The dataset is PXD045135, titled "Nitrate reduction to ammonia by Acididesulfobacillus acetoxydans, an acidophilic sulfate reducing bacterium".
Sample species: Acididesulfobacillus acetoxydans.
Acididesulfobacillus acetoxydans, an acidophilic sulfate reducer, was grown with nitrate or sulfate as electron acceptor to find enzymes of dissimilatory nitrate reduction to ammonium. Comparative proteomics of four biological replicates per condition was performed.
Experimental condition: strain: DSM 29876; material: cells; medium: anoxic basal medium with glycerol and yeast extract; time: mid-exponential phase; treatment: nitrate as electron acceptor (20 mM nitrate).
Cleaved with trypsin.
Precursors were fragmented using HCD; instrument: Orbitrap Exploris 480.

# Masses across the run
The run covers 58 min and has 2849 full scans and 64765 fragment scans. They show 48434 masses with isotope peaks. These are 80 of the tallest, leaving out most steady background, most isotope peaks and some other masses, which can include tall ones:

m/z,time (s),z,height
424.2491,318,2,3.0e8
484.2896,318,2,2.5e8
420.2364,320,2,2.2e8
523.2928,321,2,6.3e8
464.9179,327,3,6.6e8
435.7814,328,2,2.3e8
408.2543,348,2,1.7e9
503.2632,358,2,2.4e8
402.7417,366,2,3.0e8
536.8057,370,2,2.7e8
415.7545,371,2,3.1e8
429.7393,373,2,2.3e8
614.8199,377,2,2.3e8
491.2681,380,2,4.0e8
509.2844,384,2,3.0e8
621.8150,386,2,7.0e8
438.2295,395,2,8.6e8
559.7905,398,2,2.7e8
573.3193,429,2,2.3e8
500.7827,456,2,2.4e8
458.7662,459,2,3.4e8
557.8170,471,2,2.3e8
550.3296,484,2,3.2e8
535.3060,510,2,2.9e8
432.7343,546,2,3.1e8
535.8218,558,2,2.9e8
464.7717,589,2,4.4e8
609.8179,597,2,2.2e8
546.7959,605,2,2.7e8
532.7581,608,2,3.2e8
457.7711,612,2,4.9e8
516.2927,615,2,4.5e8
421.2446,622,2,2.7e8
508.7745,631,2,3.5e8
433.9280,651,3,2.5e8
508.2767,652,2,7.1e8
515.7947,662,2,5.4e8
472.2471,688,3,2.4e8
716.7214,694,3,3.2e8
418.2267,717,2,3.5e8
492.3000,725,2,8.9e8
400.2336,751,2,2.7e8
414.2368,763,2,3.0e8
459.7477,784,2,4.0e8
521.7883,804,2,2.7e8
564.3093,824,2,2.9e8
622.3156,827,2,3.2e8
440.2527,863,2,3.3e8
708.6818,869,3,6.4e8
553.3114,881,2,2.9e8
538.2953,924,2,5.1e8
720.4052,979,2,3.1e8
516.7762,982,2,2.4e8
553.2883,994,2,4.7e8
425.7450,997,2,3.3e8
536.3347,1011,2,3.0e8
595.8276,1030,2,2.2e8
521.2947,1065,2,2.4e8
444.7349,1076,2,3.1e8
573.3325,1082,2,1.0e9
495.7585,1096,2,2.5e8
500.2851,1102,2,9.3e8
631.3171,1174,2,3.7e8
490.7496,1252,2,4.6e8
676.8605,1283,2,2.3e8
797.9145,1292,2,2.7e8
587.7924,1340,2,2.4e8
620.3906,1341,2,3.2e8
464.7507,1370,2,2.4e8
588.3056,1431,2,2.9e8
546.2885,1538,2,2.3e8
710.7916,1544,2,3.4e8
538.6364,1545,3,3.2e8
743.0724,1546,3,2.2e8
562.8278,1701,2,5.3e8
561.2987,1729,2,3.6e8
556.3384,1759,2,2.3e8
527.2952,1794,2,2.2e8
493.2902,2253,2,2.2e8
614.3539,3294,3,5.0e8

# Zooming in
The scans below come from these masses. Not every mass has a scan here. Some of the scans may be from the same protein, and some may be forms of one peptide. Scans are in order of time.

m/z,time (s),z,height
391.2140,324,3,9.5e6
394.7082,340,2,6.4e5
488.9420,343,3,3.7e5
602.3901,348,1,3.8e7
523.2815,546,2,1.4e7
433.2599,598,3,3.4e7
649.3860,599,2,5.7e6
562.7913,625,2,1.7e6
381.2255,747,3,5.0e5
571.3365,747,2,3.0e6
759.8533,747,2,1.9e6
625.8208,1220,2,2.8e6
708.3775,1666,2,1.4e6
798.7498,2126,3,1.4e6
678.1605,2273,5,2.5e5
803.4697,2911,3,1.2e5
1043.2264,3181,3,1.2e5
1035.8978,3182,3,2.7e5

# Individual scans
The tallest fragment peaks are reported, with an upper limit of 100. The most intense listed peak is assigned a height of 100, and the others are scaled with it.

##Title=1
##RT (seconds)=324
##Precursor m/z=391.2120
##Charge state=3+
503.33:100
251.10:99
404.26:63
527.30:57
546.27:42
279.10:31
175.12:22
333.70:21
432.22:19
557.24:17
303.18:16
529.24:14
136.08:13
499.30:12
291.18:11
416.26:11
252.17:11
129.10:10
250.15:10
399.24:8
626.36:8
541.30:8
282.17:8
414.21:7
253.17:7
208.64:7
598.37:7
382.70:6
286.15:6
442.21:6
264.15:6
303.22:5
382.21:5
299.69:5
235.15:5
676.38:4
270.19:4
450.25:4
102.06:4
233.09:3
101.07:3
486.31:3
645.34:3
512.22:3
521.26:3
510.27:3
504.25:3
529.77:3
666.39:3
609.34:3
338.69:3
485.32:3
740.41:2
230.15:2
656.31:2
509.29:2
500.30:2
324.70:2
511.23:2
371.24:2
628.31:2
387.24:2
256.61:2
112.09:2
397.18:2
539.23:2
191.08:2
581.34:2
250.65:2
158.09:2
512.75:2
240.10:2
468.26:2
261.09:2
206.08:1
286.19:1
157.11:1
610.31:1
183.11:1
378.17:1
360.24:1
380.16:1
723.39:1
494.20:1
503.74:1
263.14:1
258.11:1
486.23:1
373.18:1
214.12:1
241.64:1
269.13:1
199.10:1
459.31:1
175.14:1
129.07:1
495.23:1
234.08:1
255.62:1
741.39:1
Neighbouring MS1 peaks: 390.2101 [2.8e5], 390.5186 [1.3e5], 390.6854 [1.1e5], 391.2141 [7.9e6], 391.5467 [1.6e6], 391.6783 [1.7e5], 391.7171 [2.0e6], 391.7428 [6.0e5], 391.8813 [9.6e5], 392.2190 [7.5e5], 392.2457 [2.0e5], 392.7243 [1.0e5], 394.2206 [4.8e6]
Matched peaks: y1 = 175.12, y2 = 303.18, y3 = 432.22, y4 = 546.27, y5 = 645.34, y8^2 = 529.77, b2 = 270.19, b3 = 399.24, b4 = 527.30, b4^2 = 264.15, b5 = 626.36, b6 = 740.41, y1-18 = 157.11, y1-17 = 158.09, y2-17 = 286.15, y3-18 = 414.21, y4-17 = 529.24, y5-17 = 628.31, y8-17^2 = 521.26, b2-17 = 253.17, b3-17 = 382.21, b4-18 = 509.29, b4-17 = 510.27, b5-17 = 609.34, b6-17 = 723.39, a3 = 371.24, a4 = 499.30, a5 = 598.37, Q immonium = 101.07, E immonium = 102.06, R-17 immonium = 112.09
Best match: LREQVNEQR
Match probability: 99%
From: ATP-dependent Clp protease ATP-binding subunit signature (DEACI_0692, A0A8S0VVS2)

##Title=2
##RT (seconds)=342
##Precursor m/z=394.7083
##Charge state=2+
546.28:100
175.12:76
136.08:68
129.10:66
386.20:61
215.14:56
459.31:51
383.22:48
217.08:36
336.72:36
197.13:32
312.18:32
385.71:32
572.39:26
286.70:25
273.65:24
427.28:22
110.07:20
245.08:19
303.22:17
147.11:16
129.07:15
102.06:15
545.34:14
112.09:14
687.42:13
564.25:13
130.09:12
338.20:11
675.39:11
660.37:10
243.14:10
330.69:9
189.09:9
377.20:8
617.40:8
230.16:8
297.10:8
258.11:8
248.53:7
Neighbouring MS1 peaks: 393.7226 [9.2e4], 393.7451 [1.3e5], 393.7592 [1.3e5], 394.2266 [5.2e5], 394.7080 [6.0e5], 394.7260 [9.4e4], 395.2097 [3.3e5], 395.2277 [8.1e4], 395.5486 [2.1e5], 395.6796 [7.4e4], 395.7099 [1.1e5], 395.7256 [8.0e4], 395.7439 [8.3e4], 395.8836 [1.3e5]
Matched peaks: none made
Best match: no peptide assigned

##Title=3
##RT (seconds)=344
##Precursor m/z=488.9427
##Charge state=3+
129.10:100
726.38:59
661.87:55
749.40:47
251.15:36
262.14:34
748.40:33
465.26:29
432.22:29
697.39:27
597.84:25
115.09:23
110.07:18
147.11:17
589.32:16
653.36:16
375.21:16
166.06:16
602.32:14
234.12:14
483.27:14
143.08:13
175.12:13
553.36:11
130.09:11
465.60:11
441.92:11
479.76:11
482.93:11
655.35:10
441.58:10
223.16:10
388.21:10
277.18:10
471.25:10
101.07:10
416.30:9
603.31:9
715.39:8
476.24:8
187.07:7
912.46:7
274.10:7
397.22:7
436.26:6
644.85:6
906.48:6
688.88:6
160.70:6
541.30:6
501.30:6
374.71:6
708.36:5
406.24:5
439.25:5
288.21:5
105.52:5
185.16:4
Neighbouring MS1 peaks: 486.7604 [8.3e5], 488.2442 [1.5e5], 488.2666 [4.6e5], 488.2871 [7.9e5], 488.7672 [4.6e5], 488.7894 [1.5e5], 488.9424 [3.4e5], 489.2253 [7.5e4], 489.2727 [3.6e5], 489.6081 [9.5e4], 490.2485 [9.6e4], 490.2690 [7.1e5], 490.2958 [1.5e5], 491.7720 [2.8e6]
Matched peaks: y1 = 175.12, y2 = 288.21, y3 = 416.30, y4 = 553.36, y4^2 = 277.18, y8^2 = 541.30, y9^2 = 597.84, y10^2 = 661.87, y10^3 = 441.58, y11^2 = 697.39, b2 = 143.08, b6 = 655.35, b8 = 912.46, y6-17^2 = 397.22, y9-17^2 = 589.32, y10-17^2 = 653.36, y11-17^2 = 688.88, a2 = 115.09, precursor-18^3 = 482.93, precursor-17^3 = 483.27, Q immonium = 101.07, H immonium = 110.07, y10^3 iso1 = 441.92
Best match: AAQIRDQEHKLR
Match probability: 99%
From: ATP-dependent Clp protease ATP-binding subunit signature (DEACI_0692, A0A8S0VVS2)

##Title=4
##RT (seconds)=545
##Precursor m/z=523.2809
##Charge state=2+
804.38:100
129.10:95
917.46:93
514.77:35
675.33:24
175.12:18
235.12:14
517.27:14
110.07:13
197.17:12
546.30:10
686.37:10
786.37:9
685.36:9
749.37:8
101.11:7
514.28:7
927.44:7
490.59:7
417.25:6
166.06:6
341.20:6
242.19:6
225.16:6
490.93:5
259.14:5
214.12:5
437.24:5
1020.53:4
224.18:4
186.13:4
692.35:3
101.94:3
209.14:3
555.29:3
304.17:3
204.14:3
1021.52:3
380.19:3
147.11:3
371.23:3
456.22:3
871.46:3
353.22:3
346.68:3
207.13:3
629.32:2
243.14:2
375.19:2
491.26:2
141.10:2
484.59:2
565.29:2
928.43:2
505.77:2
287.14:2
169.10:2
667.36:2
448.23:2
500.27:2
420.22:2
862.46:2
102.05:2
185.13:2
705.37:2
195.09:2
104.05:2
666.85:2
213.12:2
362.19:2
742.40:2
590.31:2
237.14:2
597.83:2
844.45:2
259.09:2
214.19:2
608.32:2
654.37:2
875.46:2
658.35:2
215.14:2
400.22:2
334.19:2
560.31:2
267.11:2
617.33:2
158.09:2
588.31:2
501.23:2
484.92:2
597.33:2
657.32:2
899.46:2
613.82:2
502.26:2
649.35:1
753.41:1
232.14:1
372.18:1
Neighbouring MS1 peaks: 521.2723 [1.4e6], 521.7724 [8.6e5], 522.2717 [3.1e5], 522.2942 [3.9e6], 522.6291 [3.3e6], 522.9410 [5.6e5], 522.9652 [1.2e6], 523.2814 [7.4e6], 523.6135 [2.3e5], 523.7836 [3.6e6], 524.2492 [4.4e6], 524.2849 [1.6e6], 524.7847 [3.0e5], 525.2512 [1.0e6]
Matched peaks: y1 = 175.12, y2 = 304.17, y3 = 417.25, y4 = 546.30, y5 = 675.33, y6 = 804.38, y7 = 917.46, b2 = 242.19, b3 = 371.23, b4 = 500.27, b5 = 629.32, b6 = 742.40, y1-17 = 158.09, y2-17 = 287.14, y3-17 = 400.22, y5-18 = 657.32, y6-18 = 786.37, y7-18 = 899.46, b2-18 = 224.18, b2-17 = 225.16, b3-18 = 353.22, a1 = 101.11, a2 = 214.19, precursor-18^2 = 514.28, precursor-17^2 = 514.77, internal-LE-28 = 215.14, internal-LE = 243.14, internal-EE = 259.09, internal-LEE = 372.18, internal-LEEE = 501.23, E immonium = 102.05
Best match: KLEEEIER
Match probability: 99%
From: ATP-dependent Clp protease ATP-binding subunit signature (DEACI_0692, A0A8S0VVS2)

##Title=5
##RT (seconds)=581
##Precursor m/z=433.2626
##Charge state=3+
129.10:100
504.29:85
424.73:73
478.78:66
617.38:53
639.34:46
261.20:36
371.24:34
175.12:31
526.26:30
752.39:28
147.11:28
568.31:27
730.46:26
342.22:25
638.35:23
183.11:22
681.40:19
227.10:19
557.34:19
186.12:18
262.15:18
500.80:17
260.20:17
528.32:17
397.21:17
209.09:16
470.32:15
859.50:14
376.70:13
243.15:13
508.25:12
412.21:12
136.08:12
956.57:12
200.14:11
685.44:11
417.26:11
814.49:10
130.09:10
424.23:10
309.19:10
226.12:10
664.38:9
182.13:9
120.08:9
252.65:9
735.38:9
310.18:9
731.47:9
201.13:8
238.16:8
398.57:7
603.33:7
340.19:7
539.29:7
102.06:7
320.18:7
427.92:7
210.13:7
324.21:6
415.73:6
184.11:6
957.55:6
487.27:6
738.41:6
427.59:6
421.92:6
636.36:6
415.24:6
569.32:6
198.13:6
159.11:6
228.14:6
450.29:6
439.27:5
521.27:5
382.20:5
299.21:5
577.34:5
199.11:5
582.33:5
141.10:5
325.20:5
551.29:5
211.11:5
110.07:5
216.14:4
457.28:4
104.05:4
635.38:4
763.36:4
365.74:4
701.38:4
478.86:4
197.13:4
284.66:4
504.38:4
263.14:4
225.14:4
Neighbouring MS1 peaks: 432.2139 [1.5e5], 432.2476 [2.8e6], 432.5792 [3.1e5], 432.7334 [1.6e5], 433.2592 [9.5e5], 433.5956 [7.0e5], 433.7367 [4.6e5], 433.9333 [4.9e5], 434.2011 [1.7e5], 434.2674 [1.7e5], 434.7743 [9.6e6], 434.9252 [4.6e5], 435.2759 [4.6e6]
Matched peaks: y1 = 175.12, y3 = 417.26, y4 = 504.29, y4^2 = 252.65, y5 = 617.38, y5^2 = 309.19, y6 = 730.46, y6^2 = 365.74, y7 = 859.50, y8 = 956.57, y8^2 = 478.78, y9^2 = 528.32, b2 = 243.15, b3 = 342.22, b4 = 439.27, b5 = 568.31, b5^2 = 284.66, b6 = 681.40, y4-17 = 487.27, b2-18 = 225.14, b2-17 = 226.12, b3-18 = 324.21, b5-17 = 551.29, b6-17 = 664.38, precursor-17^3 = 427.59, internal-PEI = 340.19, E immonium = 102.06, precursor-17^3 iso1 = 427.92
Best match: NKVPEILSNKR
Match probability: 99%
From: ATP-dependent Clp protease ATP-binding subunit signature (DEACI_0692, A0A8S0VVS2)
Further peaks fit a co-eluting peptide: GKISVESKVPVR, 3+, precursor 433.60. Ions: b2 = 186.12, b3 = 299.21, y3 = 371.24, y6 = 685.44, b7 = 701.38

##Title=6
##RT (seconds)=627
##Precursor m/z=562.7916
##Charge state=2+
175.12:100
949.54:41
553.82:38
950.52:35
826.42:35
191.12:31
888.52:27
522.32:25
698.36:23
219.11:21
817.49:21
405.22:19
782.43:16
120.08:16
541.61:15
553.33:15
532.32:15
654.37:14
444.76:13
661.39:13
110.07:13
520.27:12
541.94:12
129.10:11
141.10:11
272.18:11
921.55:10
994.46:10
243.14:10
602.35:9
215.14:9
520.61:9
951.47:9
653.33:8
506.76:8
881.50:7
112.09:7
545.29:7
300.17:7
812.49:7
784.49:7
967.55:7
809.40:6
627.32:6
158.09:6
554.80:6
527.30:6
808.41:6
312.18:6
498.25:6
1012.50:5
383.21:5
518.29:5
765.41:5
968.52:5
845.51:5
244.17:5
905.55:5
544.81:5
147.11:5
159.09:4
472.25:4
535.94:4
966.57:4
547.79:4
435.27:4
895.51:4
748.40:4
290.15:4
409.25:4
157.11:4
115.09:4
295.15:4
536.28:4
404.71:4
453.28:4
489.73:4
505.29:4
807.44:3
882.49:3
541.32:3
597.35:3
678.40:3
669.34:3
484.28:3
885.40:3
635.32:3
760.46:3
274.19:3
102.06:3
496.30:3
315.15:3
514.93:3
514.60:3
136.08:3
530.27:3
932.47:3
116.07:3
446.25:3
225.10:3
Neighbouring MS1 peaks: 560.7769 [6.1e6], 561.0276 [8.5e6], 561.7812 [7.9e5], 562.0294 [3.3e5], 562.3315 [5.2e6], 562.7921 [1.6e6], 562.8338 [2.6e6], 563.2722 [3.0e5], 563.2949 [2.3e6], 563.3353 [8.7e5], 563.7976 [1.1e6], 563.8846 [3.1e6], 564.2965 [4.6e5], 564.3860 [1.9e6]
Matched peaks: y1 = 175.12, y2 = 290.15, y5 = 653.33, y6^2 = 405.22, b4 = 472.25, b5 = 635.32, b6 = 748.40, y1-18 = 157.11, y1-17 = 158.09, y8-17 = 994.46, R-17 immonium = 112.09, Y immonium = 136.08
Best match: LSDRYISDR
Match probability: 99%
From: ATP-dependent Clp protease ATP-binding subunit signature (DEACI_0692, A0A8S0VVS2)
Further peaks fit a co-eluting peptide: AFAGVRPLHR, 2+, precursor 562.33. Ions: b2 = 219.11, y2 = 312.18, y4 = 522.32, b6 = 602.35, y8 = 905.55, b9 = 949.54

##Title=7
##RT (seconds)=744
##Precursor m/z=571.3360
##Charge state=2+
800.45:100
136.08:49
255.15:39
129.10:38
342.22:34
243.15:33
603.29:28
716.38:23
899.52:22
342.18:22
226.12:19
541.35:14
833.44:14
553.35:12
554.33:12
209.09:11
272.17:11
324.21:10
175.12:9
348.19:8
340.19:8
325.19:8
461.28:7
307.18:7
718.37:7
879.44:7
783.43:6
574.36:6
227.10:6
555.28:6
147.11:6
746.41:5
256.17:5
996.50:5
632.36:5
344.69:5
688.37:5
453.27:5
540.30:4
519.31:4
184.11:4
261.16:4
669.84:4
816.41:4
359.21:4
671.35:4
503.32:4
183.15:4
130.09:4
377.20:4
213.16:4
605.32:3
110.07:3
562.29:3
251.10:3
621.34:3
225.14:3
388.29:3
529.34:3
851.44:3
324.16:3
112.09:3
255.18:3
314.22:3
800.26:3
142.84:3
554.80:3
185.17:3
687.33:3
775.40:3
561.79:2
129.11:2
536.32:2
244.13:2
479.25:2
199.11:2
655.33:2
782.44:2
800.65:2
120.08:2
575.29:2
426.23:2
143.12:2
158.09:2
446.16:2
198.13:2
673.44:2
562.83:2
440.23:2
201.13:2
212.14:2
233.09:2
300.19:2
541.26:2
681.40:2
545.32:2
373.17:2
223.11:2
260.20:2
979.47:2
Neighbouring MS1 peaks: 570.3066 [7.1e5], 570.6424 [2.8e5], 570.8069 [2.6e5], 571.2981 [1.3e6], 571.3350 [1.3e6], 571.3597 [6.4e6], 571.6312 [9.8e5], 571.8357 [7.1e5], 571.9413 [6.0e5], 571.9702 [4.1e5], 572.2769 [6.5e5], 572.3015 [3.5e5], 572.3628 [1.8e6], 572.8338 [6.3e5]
Against scan 5, this peptide measures about 156.11 Da lighter. Recurring here: that scan's b2, b3 and b6. Moved by the same mass: that scan's y3 to 261.16 (y2 here), y4 to 348.19 (y3 here), y5 to 461.28 (y4 here), y6 to 574.36 (y5 here), y8 to 800.45 (y7 here).
Matched peaks: y1 = 147.11, y2 = 261.16, y3 = 348.19, y4 = 461.28, y5 = 574.36, y7 = 800.45, y8 = 899.52, b2 = 243.15, b3 = 342.22, b6 = 681.40, y1-18 = 129.10, y1-17 = 130.09, y7-18 = 782.44, y7-17 = 783.43, b2-18 = 225.14, b2-17 = 226.12, b3-18 = 324.21, b3-17 = 325.19, a3 = 314.22, precursor-17^2 = 562.83, internal-PEI = 340.19, internal-PEIL = 453.27, internal-PEILS = 540.30
Best match: NKVPEILSNK
Match probability: 99%
From: ATP-dependent Clp protease ATP-binding subunit signature (DEACI_0692, A0A8S0VVS2)
Further peaks fit a co-eluting peptide: YGRPEIYSNEDKIK, 3+, precursor 571.30. Ions: y2 = 260.20, b3 = 377.20, y3 = 388.29, y4 = 503.32, b5 = 603.29, y5 = 632.36, b6 = 716.38, y6 = 746.41, y7 = 833.44, b7 = 879.44, y8 = 996.50

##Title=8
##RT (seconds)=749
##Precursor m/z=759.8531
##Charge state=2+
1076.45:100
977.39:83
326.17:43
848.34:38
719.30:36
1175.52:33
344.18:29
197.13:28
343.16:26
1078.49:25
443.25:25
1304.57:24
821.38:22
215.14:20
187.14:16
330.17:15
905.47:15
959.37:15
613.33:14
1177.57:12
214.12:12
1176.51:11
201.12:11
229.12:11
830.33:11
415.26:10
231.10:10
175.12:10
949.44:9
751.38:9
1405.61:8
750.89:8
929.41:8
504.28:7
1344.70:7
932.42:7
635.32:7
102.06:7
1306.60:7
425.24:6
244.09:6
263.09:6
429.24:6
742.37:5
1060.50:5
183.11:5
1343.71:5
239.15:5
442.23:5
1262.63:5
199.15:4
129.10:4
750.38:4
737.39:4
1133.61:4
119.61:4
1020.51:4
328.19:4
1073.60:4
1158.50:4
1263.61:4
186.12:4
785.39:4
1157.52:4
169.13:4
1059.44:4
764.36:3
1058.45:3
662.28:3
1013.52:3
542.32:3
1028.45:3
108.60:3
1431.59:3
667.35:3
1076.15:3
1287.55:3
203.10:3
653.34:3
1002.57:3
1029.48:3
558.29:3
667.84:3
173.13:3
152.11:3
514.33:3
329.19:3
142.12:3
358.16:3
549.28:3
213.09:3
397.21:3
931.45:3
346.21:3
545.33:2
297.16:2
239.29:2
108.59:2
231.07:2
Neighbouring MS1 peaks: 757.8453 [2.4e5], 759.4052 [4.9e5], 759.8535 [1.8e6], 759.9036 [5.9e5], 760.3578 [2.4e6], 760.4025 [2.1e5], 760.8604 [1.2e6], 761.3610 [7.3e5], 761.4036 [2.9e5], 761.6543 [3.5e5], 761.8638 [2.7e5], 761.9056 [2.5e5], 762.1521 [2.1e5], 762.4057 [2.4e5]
Matched peaks: y2 = 263.09, y5 = 662.28, y6 = 719.30, y7 = 848.34, y8 = 977.39, y9 = 1076.45, y10 = 1175.52, y11 = 1304.57, y12 = 1405.61, b2 = 215.14, b3 = 344.18, b4 = 443.25, b5 = 542.32, b9 = 1013.52, y7-18 = 830.33, y8-18 = 959.37, y9-18 = 1058.45, y9-17 = 1059.44, y10-18 = 1157.52, y10-17 = 1158.50, y11-17 = 1287.55, b2-18 = 197.13, b3-18 = 326.17, b4-18 = 425.24, b6-18 = 653.34, a2 = 187.14, a4 = 415.26, a5 = 514.33, internal-VV = 199.15, internal-EV-28 = 201.12, internal-TE-28 = 203.10, internal-TE-18 = 213.09, internal-EV = 229.12, internal-TE = 231.10, internal-DQ = 244.09, internal-EVV = 328.19, internal-TEV = 330.17, internal-VEE = 358.16, internal-TEVV = 429.24, E immonium = 102.06
Best match: LTEVVEEGRDQDE
Match probability: 99%
From: Flagellar motor switch protein FliM (DEACI_0263, A0A8S0X166)
Further peaks fit a co-eluting peptide: VNEVEQGEMSAQAK, 2+, precursor 760.36. Ions: b2 = 214.12, b3 = 343.16, b4 = 442.23, y5 = 504.28, y6 = 635.32, y7 = 764.36, y8 = 821.38, y9 = 949.44, y10 = 1078.49, y12 = 1306.60

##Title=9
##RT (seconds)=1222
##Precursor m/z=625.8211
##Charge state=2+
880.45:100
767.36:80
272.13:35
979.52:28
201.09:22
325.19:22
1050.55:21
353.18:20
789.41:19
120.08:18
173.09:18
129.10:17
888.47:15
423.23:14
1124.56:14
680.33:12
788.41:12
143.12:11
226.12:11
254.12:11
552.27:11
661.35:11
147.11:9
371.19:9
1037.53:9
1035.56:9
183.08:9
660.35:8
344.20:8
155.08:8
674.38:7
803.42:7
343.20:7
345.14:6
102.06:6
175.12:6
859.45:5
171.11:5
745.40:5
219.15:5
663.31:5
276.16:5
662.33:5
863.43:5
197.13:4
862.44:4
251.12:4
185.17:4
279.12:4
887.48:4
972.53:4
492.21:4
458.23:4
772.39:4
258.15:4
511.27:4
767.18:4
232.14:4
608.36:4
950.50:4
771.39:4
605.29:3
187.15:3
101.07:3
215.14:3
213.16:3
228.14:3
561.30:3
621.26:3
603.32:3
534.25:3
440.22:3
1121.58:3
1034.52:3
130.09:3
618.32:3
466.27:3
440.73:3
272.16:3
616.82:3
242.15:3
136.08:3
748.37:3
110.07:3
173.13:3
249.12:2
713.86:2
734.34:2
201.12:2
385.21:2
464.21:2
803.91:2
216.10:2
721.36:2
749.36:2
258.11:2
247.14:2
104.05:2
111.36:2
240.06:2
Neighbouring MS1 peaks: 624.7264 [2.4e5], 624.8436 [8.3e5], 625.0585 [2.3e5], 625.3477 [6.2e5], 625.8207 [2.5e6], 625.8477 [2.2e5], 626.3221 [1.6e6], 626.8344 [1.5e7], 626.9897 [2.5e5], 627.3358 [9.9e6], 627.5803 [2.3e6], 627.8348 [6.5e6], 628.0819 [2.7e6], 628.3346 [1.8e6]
Matched peaks: y1 = 147.11, y2 = 276.16, y3 = 423.23, y4 = 552.27, y5 = 680.33, y6 = 767.36, y7 = 880.45, y7^2 = 440.73, y8 = 979.52, y9 = 1050.55, y10 = 1121.58, y10^2 = 561.30, b2 = 201.09, b3 = 272.13, b4 = 371.19, y1-18 = 129.10, y1-17 = 130.09, y2-18 = 258.15, y4-18 = 534.25, y5-18 = 662.33, y5-17 = 663.31, y6-18 = 749.36, y7-18 = 862.44, y7-17 = 863.43, b2-18 = 183.08, b3-18 = 254.12, b4-18 = 353.18, b5-18 = 466.27, a1 = 102.06, a2 = 173.09, a4 = 343.20, precursor-18^2 = 616.82, internal-AV-28 = 143.12, internal-AV = 171.11, internal-LS-28 = 173.13, internal-VL-28 = 185.17, internal-LS = 201.12, internal-VL = 213.16, internal-SQ = 216.10, internal-AAV = 242.15, internal-SQE = 345.14, internal-LSQE = 458.23, internal-SQEF = 492.21, Q immonium = 101.07, F immonium = 120.08
Best match: EAAVLSQEFEK
Match probability: 99%
From: ATP-dependent Clp protease ATP-binding subunit signature (DEACI_0692, A0A8S0VVS2)
Further peaks fit a co-eluting peptide: FMLNAAAQTAGR, 2+, precursor 625.82. Ions: y1 = 175.12, y2 = 232.14, b2 = 279.12, y6 = 603.32, y8 = 745.40, y9 = 859.45, y10 = 972.53

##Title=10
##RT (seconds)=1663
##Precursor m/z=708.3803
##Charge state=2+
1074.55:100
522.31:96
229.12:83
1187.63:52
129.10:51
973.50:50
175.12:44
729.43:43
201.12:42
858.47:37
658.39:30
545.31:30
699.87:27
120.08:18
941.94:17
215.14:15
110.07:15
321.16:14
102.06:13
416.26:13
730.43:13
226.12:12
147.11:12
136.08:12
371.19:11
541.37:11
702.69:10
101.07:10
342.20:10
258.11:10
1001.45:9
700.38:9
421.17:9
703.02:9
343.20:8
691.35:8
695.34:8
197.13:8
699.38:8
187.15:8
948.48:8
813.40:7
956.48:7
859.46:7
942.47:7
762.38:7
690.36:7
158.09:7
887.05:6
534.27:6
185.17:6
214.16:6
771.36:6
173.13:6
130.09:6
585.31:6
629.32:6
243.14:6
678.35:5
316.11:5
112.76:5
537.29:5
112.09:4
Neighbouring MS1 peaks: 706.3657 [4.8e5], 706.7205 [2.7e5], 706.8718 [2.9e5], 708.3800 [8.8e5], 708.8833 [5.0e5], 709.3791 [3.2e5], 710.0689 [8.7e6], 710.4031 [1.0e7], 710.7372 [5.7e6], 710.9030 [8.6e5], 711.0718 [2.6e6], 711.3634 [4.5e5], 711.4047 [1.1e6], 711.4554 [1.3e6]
Matched peaks: y1 = 175.12, y4 = 416.26, y5 = 545.31, y6 = 658.39, y7 = 729.43, y8 = 858.47, y9 = 973.50, y10 = 1074.55, y11 = 1187.63, b2 = 229.12, b3 = 342.20, y1-17 = 158.09, y9-17 = 956.48, y11-18^2 = 585.31, a2 = 201.12, precursor-18^2 = 699.38, precursor-17^2 = 699.87, internal-IT-28 = 187.15, internal-IT-18 = 197.13, internal-IT = 215.14, internal-DEA = 316.11, internal-EAAV = 371.19, E immonium = 102.06, R-17 immonium = 112.09
Best match: VEITDEALEAAVR
Match probability: 99%
From: ATP-dependent Clp protease ATP-binding subunit signature (DEACI_0692, A0A8S0VVS2)

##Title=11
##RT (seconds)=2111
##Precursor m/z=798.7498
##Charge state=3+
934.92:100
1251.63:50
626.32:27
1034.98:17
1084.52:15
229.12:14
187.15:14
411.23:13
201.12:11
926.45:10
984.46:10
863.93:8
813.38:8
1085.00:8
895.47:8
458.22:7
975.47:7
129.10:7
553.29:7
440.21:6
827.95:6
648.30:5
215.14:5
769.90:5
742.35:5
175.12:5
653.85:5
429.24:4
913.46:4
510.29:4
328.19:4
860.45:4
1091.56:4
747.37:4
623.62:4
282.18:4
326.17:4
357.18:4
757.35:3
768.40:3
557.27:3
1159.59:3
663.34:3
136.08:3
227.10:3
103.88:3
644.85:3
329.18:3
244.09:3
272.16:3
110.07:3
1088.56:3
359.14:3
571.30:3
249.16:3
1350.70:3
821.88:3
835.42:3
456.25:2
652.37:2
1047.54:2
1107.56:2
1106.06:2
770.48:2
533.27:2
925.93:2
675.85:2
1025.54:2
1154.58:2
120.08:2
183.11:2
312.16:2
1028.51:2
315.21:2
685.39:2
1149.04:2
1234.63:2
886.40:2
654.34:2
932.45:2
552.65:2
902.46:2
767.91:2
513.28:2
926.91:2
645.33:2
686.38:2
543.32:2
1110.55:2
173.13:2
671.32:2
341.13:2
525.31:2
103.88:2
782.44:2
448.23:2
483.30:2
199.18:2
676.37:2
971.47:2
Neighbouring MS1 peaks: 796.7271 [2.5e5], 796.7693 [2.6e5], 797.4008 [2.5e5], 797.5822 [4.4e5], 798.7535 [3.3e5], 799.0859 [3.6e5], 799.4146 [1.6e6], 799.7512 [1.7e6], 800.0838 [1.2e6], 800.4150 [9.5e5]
Matched peaks: y1 = 175.12, y5 = 533.27, y6 = 648.30, y7 = 747.37, y8 = 860.45, y9 = 975.47, y10 = 1088.56, y11 = 1159.59, b7 = 895.47, b7^2 = 448.23, b9 = 1107.56, b11^2 = 653.85, b13^2 = 767.91, b20^2 = 1110.55, y11-18^2 = 571.30, b11-18^2 = 644.85, b11-17^2 = 645.33, a2 = 249.16, F immonium = 120.08, Y immonium = 136.08
Best match: YISDRFLPDKAIDLVDEAASR
Match probability: 90%
From: ATP-dependent Clp protease ATP-binding subunit signature (DEACI_0692, A0A8S0VVS2)
Further peaks fit a co-eluting peptide: VEVTVPEEYMGDVIGDMNSRR, 3+, precursor 799.38. Ions: b2 = 229.12, b3 = 328.19, b4 = 429.24, y5 = 663.34, y9 = 1047.54

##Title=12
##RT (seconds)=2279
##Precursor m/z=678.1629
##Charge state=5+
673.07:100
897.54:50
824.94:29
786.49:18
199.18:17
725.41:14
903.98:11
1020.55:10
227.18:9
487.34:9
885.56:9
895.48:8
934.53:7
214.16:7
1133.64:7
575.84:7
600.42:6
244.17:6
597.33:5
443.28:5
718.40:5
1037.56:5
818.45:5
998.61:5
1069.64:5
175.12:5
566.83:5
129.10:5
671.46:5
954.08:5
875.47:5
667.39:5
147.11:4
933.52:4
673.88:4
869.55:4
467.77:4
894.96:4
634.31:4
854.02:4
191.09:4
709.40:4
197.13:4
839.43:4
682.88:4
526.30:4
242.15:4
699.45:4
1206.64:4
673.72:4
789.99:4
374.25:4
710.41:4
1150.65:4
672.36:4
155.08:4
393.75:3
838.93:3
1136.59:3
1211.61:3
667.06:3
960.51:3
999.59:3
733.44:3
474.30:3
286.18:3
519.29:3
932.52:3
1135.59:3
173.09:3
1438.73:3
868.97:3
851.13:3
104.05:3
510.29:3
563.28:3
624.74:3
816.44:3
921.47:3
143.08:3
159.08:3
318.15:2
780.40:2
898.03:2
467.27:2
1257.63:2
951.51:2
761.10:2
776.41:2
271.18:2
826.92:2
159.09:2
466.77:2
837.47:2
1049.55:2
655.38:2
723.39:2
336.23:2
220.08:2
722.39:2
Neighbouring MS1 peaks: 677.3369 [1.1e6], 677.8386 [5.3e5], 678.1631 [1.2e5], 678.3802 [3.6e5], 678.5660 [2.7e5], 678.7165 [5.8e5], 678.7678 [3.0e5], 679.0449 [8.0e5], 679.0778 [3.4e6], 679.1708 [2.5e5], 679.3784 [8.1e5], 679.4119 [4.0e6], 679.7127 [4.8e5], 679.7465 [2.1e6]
Matched peaks: none made
Best match: no confident match
A peptide near this m/z would explain some peaks: QLSQLRPDVLVDAILAKR, 3+, precursor 679.08. Ions: y1 = 175.12, b2 = 242.15, y3 = 374.25, y4 = 487.34, y5 = 600.42, y6 = 671.46, b10 = 1150.65

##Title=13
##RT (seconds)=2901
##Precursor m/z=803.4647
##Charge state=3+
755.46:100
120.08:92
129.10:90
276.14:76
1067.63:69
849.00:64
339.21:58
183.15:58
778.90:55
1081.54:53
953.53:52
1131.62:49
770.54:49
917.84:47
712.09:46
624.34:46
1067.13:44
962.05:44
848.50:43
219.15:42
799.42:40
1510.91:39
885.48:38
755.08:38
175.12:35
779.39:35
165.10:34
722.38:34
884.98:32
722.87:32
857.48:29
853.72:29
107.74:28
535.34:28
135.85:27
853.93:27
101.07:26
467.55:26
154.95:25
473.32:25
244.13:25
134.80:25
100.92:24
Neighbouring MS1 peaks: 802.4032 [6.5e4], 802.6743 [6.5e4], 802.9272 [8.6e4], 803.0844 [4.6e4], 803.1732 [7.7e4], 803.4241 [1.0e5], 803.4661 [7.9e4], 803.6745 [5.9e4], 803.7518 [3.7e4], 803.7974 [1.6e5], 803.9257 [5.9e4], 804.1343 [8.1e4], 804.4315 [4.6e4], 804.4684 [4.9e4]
Matched peaks: y1 = 175.12, y4 = 473.32, y7 = 770.54, y10^2 = 535.34, y14^2 = 755.46, y16^2 = 848.50, y18^2 = 962.05, y20^2 = 1067.13, b2 = 276.14, y18-17^2 = 953.53, internal-QPI = 339.21, internal-PIQVGE = 624.34, Q immonium = 101.07, F immonium = 120.08, y16^2 iso1 = 849.00, y20^2 iso1 = 1067.63
Best match: FQPIQVGEPTIEEGIAILKGLR
Match probability: 90%
From: ATP-dependent Clp protease ATP-binding subunit signature (DEACI_0692, A0A8S0VVS2)

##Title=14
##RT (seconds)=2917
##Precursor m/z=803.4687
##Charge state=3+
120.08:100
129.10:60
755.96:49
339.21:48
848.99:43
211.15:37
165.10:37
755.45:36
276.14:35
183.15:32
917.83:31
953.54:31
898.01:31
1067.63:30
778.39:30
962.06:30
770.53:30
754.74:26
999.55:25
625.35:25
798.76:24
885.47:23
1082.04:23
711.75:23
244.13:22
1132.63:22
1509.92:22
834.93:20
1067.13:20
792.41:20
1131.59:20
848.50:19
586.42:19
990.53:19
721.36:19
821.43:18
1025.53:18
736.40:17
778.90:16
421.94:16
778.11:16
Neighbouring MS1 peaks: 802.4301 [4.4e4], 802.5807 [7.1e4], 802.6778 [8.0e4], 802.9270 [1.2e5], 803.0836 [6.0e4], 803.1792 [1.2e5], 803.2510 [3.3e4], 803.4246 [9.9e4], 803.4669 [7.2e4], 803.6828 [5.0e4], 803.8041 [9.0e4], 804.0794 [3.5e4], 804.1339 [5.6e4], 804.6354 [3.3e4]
The same precursor as scan 13 and at about the same time. Recurring here: that scan's b2, y7, y14^2, y16^2, y18^2 and y20^2.
Matched peaks: y5 = 586.42, y7 = 770.53, y14 = 1509.92, y14^2 = 755.45, y16^2 = 848.50, y17^2 = 898.01, y18^2 = 962.06, y20^2 = 1067.13, b2 = 276.14, y18-17^2 = 953.54, internal-QPI = 339.21, F immonium = 120.08, y20^2 iso1 = 1067.63
Best match: FQPIQVGEPTIEEGIAILKGLR
Match probability: 90%
From: ATP-dependent Clp protease ATP-binding subunit signature (DEACI_0692, A0A8S0VVS2)

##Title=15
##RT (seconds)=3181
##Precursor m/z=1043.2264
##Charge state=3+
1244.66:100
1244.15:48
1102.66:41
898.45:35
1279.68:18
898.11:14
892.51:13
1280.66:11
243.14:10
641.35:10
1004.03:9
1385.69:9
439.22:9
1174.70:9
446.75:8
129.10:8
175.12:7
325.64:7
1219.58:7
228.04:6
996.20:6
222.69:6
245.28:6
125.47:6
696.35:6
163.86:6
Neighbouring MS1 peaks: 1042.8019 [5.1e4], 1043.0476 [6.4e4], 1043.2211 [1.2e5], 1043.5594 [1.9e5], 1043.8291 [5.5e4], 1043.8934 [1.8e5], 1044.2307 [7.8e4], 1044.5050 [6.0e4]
Matched peaks: y1 = 175.12, y8 = 892.51, y8^2 = 446.75, y10 = 1102.66, y16^2 = 898.45, y23^2 = 1244.15, y24^2 = 1279.68, b2 = 243.14, b6 = 641.35, b4-18 = 439.22, y23^2 iso1 = 1244.66
Best match: ELVDLAPGDVIPLDQEVEAPLPVFVGAFR and a sodium ion in place of a proton (+21.982 Da), position not fixed by the fragments
Match probability: 40%
From: Flagellar motor switch protein FliM (DEACI_0263, A0A8S0X166), if the peptide is right

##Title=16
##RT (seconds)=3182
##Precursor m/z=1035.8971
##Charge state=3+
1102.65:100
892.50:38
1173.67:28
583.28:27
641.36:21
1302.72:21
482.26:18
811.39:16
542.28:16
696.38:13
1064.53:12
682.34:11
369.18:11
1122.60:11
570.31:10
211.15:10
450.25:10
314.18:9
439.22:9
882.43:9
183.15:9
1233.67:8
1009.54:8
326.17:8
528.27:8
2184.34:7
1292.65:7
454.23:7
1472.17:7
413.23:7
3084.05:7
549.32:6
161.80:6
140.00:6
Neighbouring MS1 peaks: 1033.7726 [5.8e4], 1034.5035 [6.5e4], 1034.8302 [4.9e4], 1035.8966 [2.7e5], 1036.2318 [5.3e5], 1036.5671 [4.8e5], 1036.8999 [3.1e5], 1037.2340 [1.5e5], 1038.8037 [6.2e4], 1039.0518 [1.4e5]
Matched peaks: y4 = 450.25, y5 = 549.32, y6 = 696.38, y8 = 892.50, y10 = 1102.65, y11 = 1173.67, y12 = 1302.72, b5 = 570.31, b6 = 641.36, b11 = 1122.60, b4-18 = 439.22, internal-IP-28 = 183.15, internal-IP = 211.15, internal-PLD = 326.17, internal-PGDV = 369.18, internal-PLDQ = 454.23, internal-PGDVI = 482.26, internal-PLDQE = 583.28, internal-PLDQEV = 682.34
Best match: ELVDLAPGDVIPLDQEVEAPLPVFVGAFR
Match probability: 90%
From: Flagellar motor switch protein FliM (DEACI_0263, A0A8S0X166)

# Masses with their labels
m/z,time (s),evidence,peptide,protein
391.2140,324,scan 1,LREQVNEQR,ATP-dependent Clp protease ATP-binding subunit signature (A0A8S0VVS2)
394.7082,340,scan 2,unlabelled,-
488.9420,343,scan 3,AAQIRDQEHKLR,ATP-dependent Clp protease ATP-binding subunit signature (A0A8S0VVS2)
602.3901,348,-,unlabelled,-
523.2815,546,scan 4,KLEEEIER,ATP-dependent Clp protease ATP-binding subunit signature (A0A8S0VVS2)
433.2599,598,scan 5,NKVPEILSNKR,ATP-dependent Clp protease ATP-binding subunit signature (A0A8S0VVS2)
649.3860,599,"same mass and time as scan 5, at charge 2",NKVPEILSNKR,ATP-dependent Clp protease ATP-binding subunit signature (A0A8S0VVS2)
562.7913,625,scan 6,LSDRYISDR,ATP-dependent Clp protease ATP-binding subunit signature (A0A8S0VVS2)
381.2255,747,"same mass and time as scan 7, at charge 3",NKVPEILSNK,ATP-dependent Clp protease ATP-binding subunit signature (A0A8S0VVS2)
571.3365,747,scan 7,NKVPEILSNK,ATP-dependent Clp protease ATP-binding subunit signature (A0A8S0VVS2)
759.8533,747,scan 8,LTEVVEEGRDQDE,Flagellar motor switch protein FliM (A0A8S0X166)
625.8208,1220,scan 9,EAAVLSQEFEK,ATP-dependent Clp protease ATP-binding subunit signature (A0A8S0VVS2)
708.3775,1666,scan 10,VEITDEALEAAVR,ATP-dependent Clp protease ATP-binding subunit signature (A0A8S0VVS2)
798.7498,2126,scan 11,YISDRFLPDKAIDLVDEAASR,ATP-dependent Clp protease ATP-binding subunit signature (A0A8S0VVS2)
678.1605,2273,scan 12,unlabelled,-
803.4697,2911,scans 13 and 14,FQPIQVGEPTIEEGIAILKGLR,ATP-dependent Clp protease ATP-binding subunit signature (A0A8S0VVS2)
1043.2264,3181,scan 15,"ELVDLAPGDVIPLDQEVEAPLPVFVGAFR, carrying a sodium ion in place of a proton (+21.982 Da) at an undetermined site (only a guess)","Flagellar motor switch protein FliM (A0A8S0X166), if the peptide is right"
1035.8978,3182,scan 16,ELVDLAPGDVIPLDQEVEAPLPVFVGAFR,Flagellar motor switch protein FliM (A0A8S0X166)

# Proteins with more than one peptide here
- Scans 1, 3, 4, 5, 6, 7, 9, 10, 11, 13 and 14: 10 peptides of ATP-dependent Clp protease ATP-binding subunit signature (DEACI_0692, A0A8S0VVS2). These scans cover residues 237-247, 343-364, 373-410, 424-431 and 437-466 of its 815 residues.
- Scans 8 and 16: 2 peptides of Flagellar motor switch protein FliM (DEACI_0263, A0A8S0X166). These scans cover residues 274-302 and 319-331 of its 331 residues. Scan 15 may belong here too.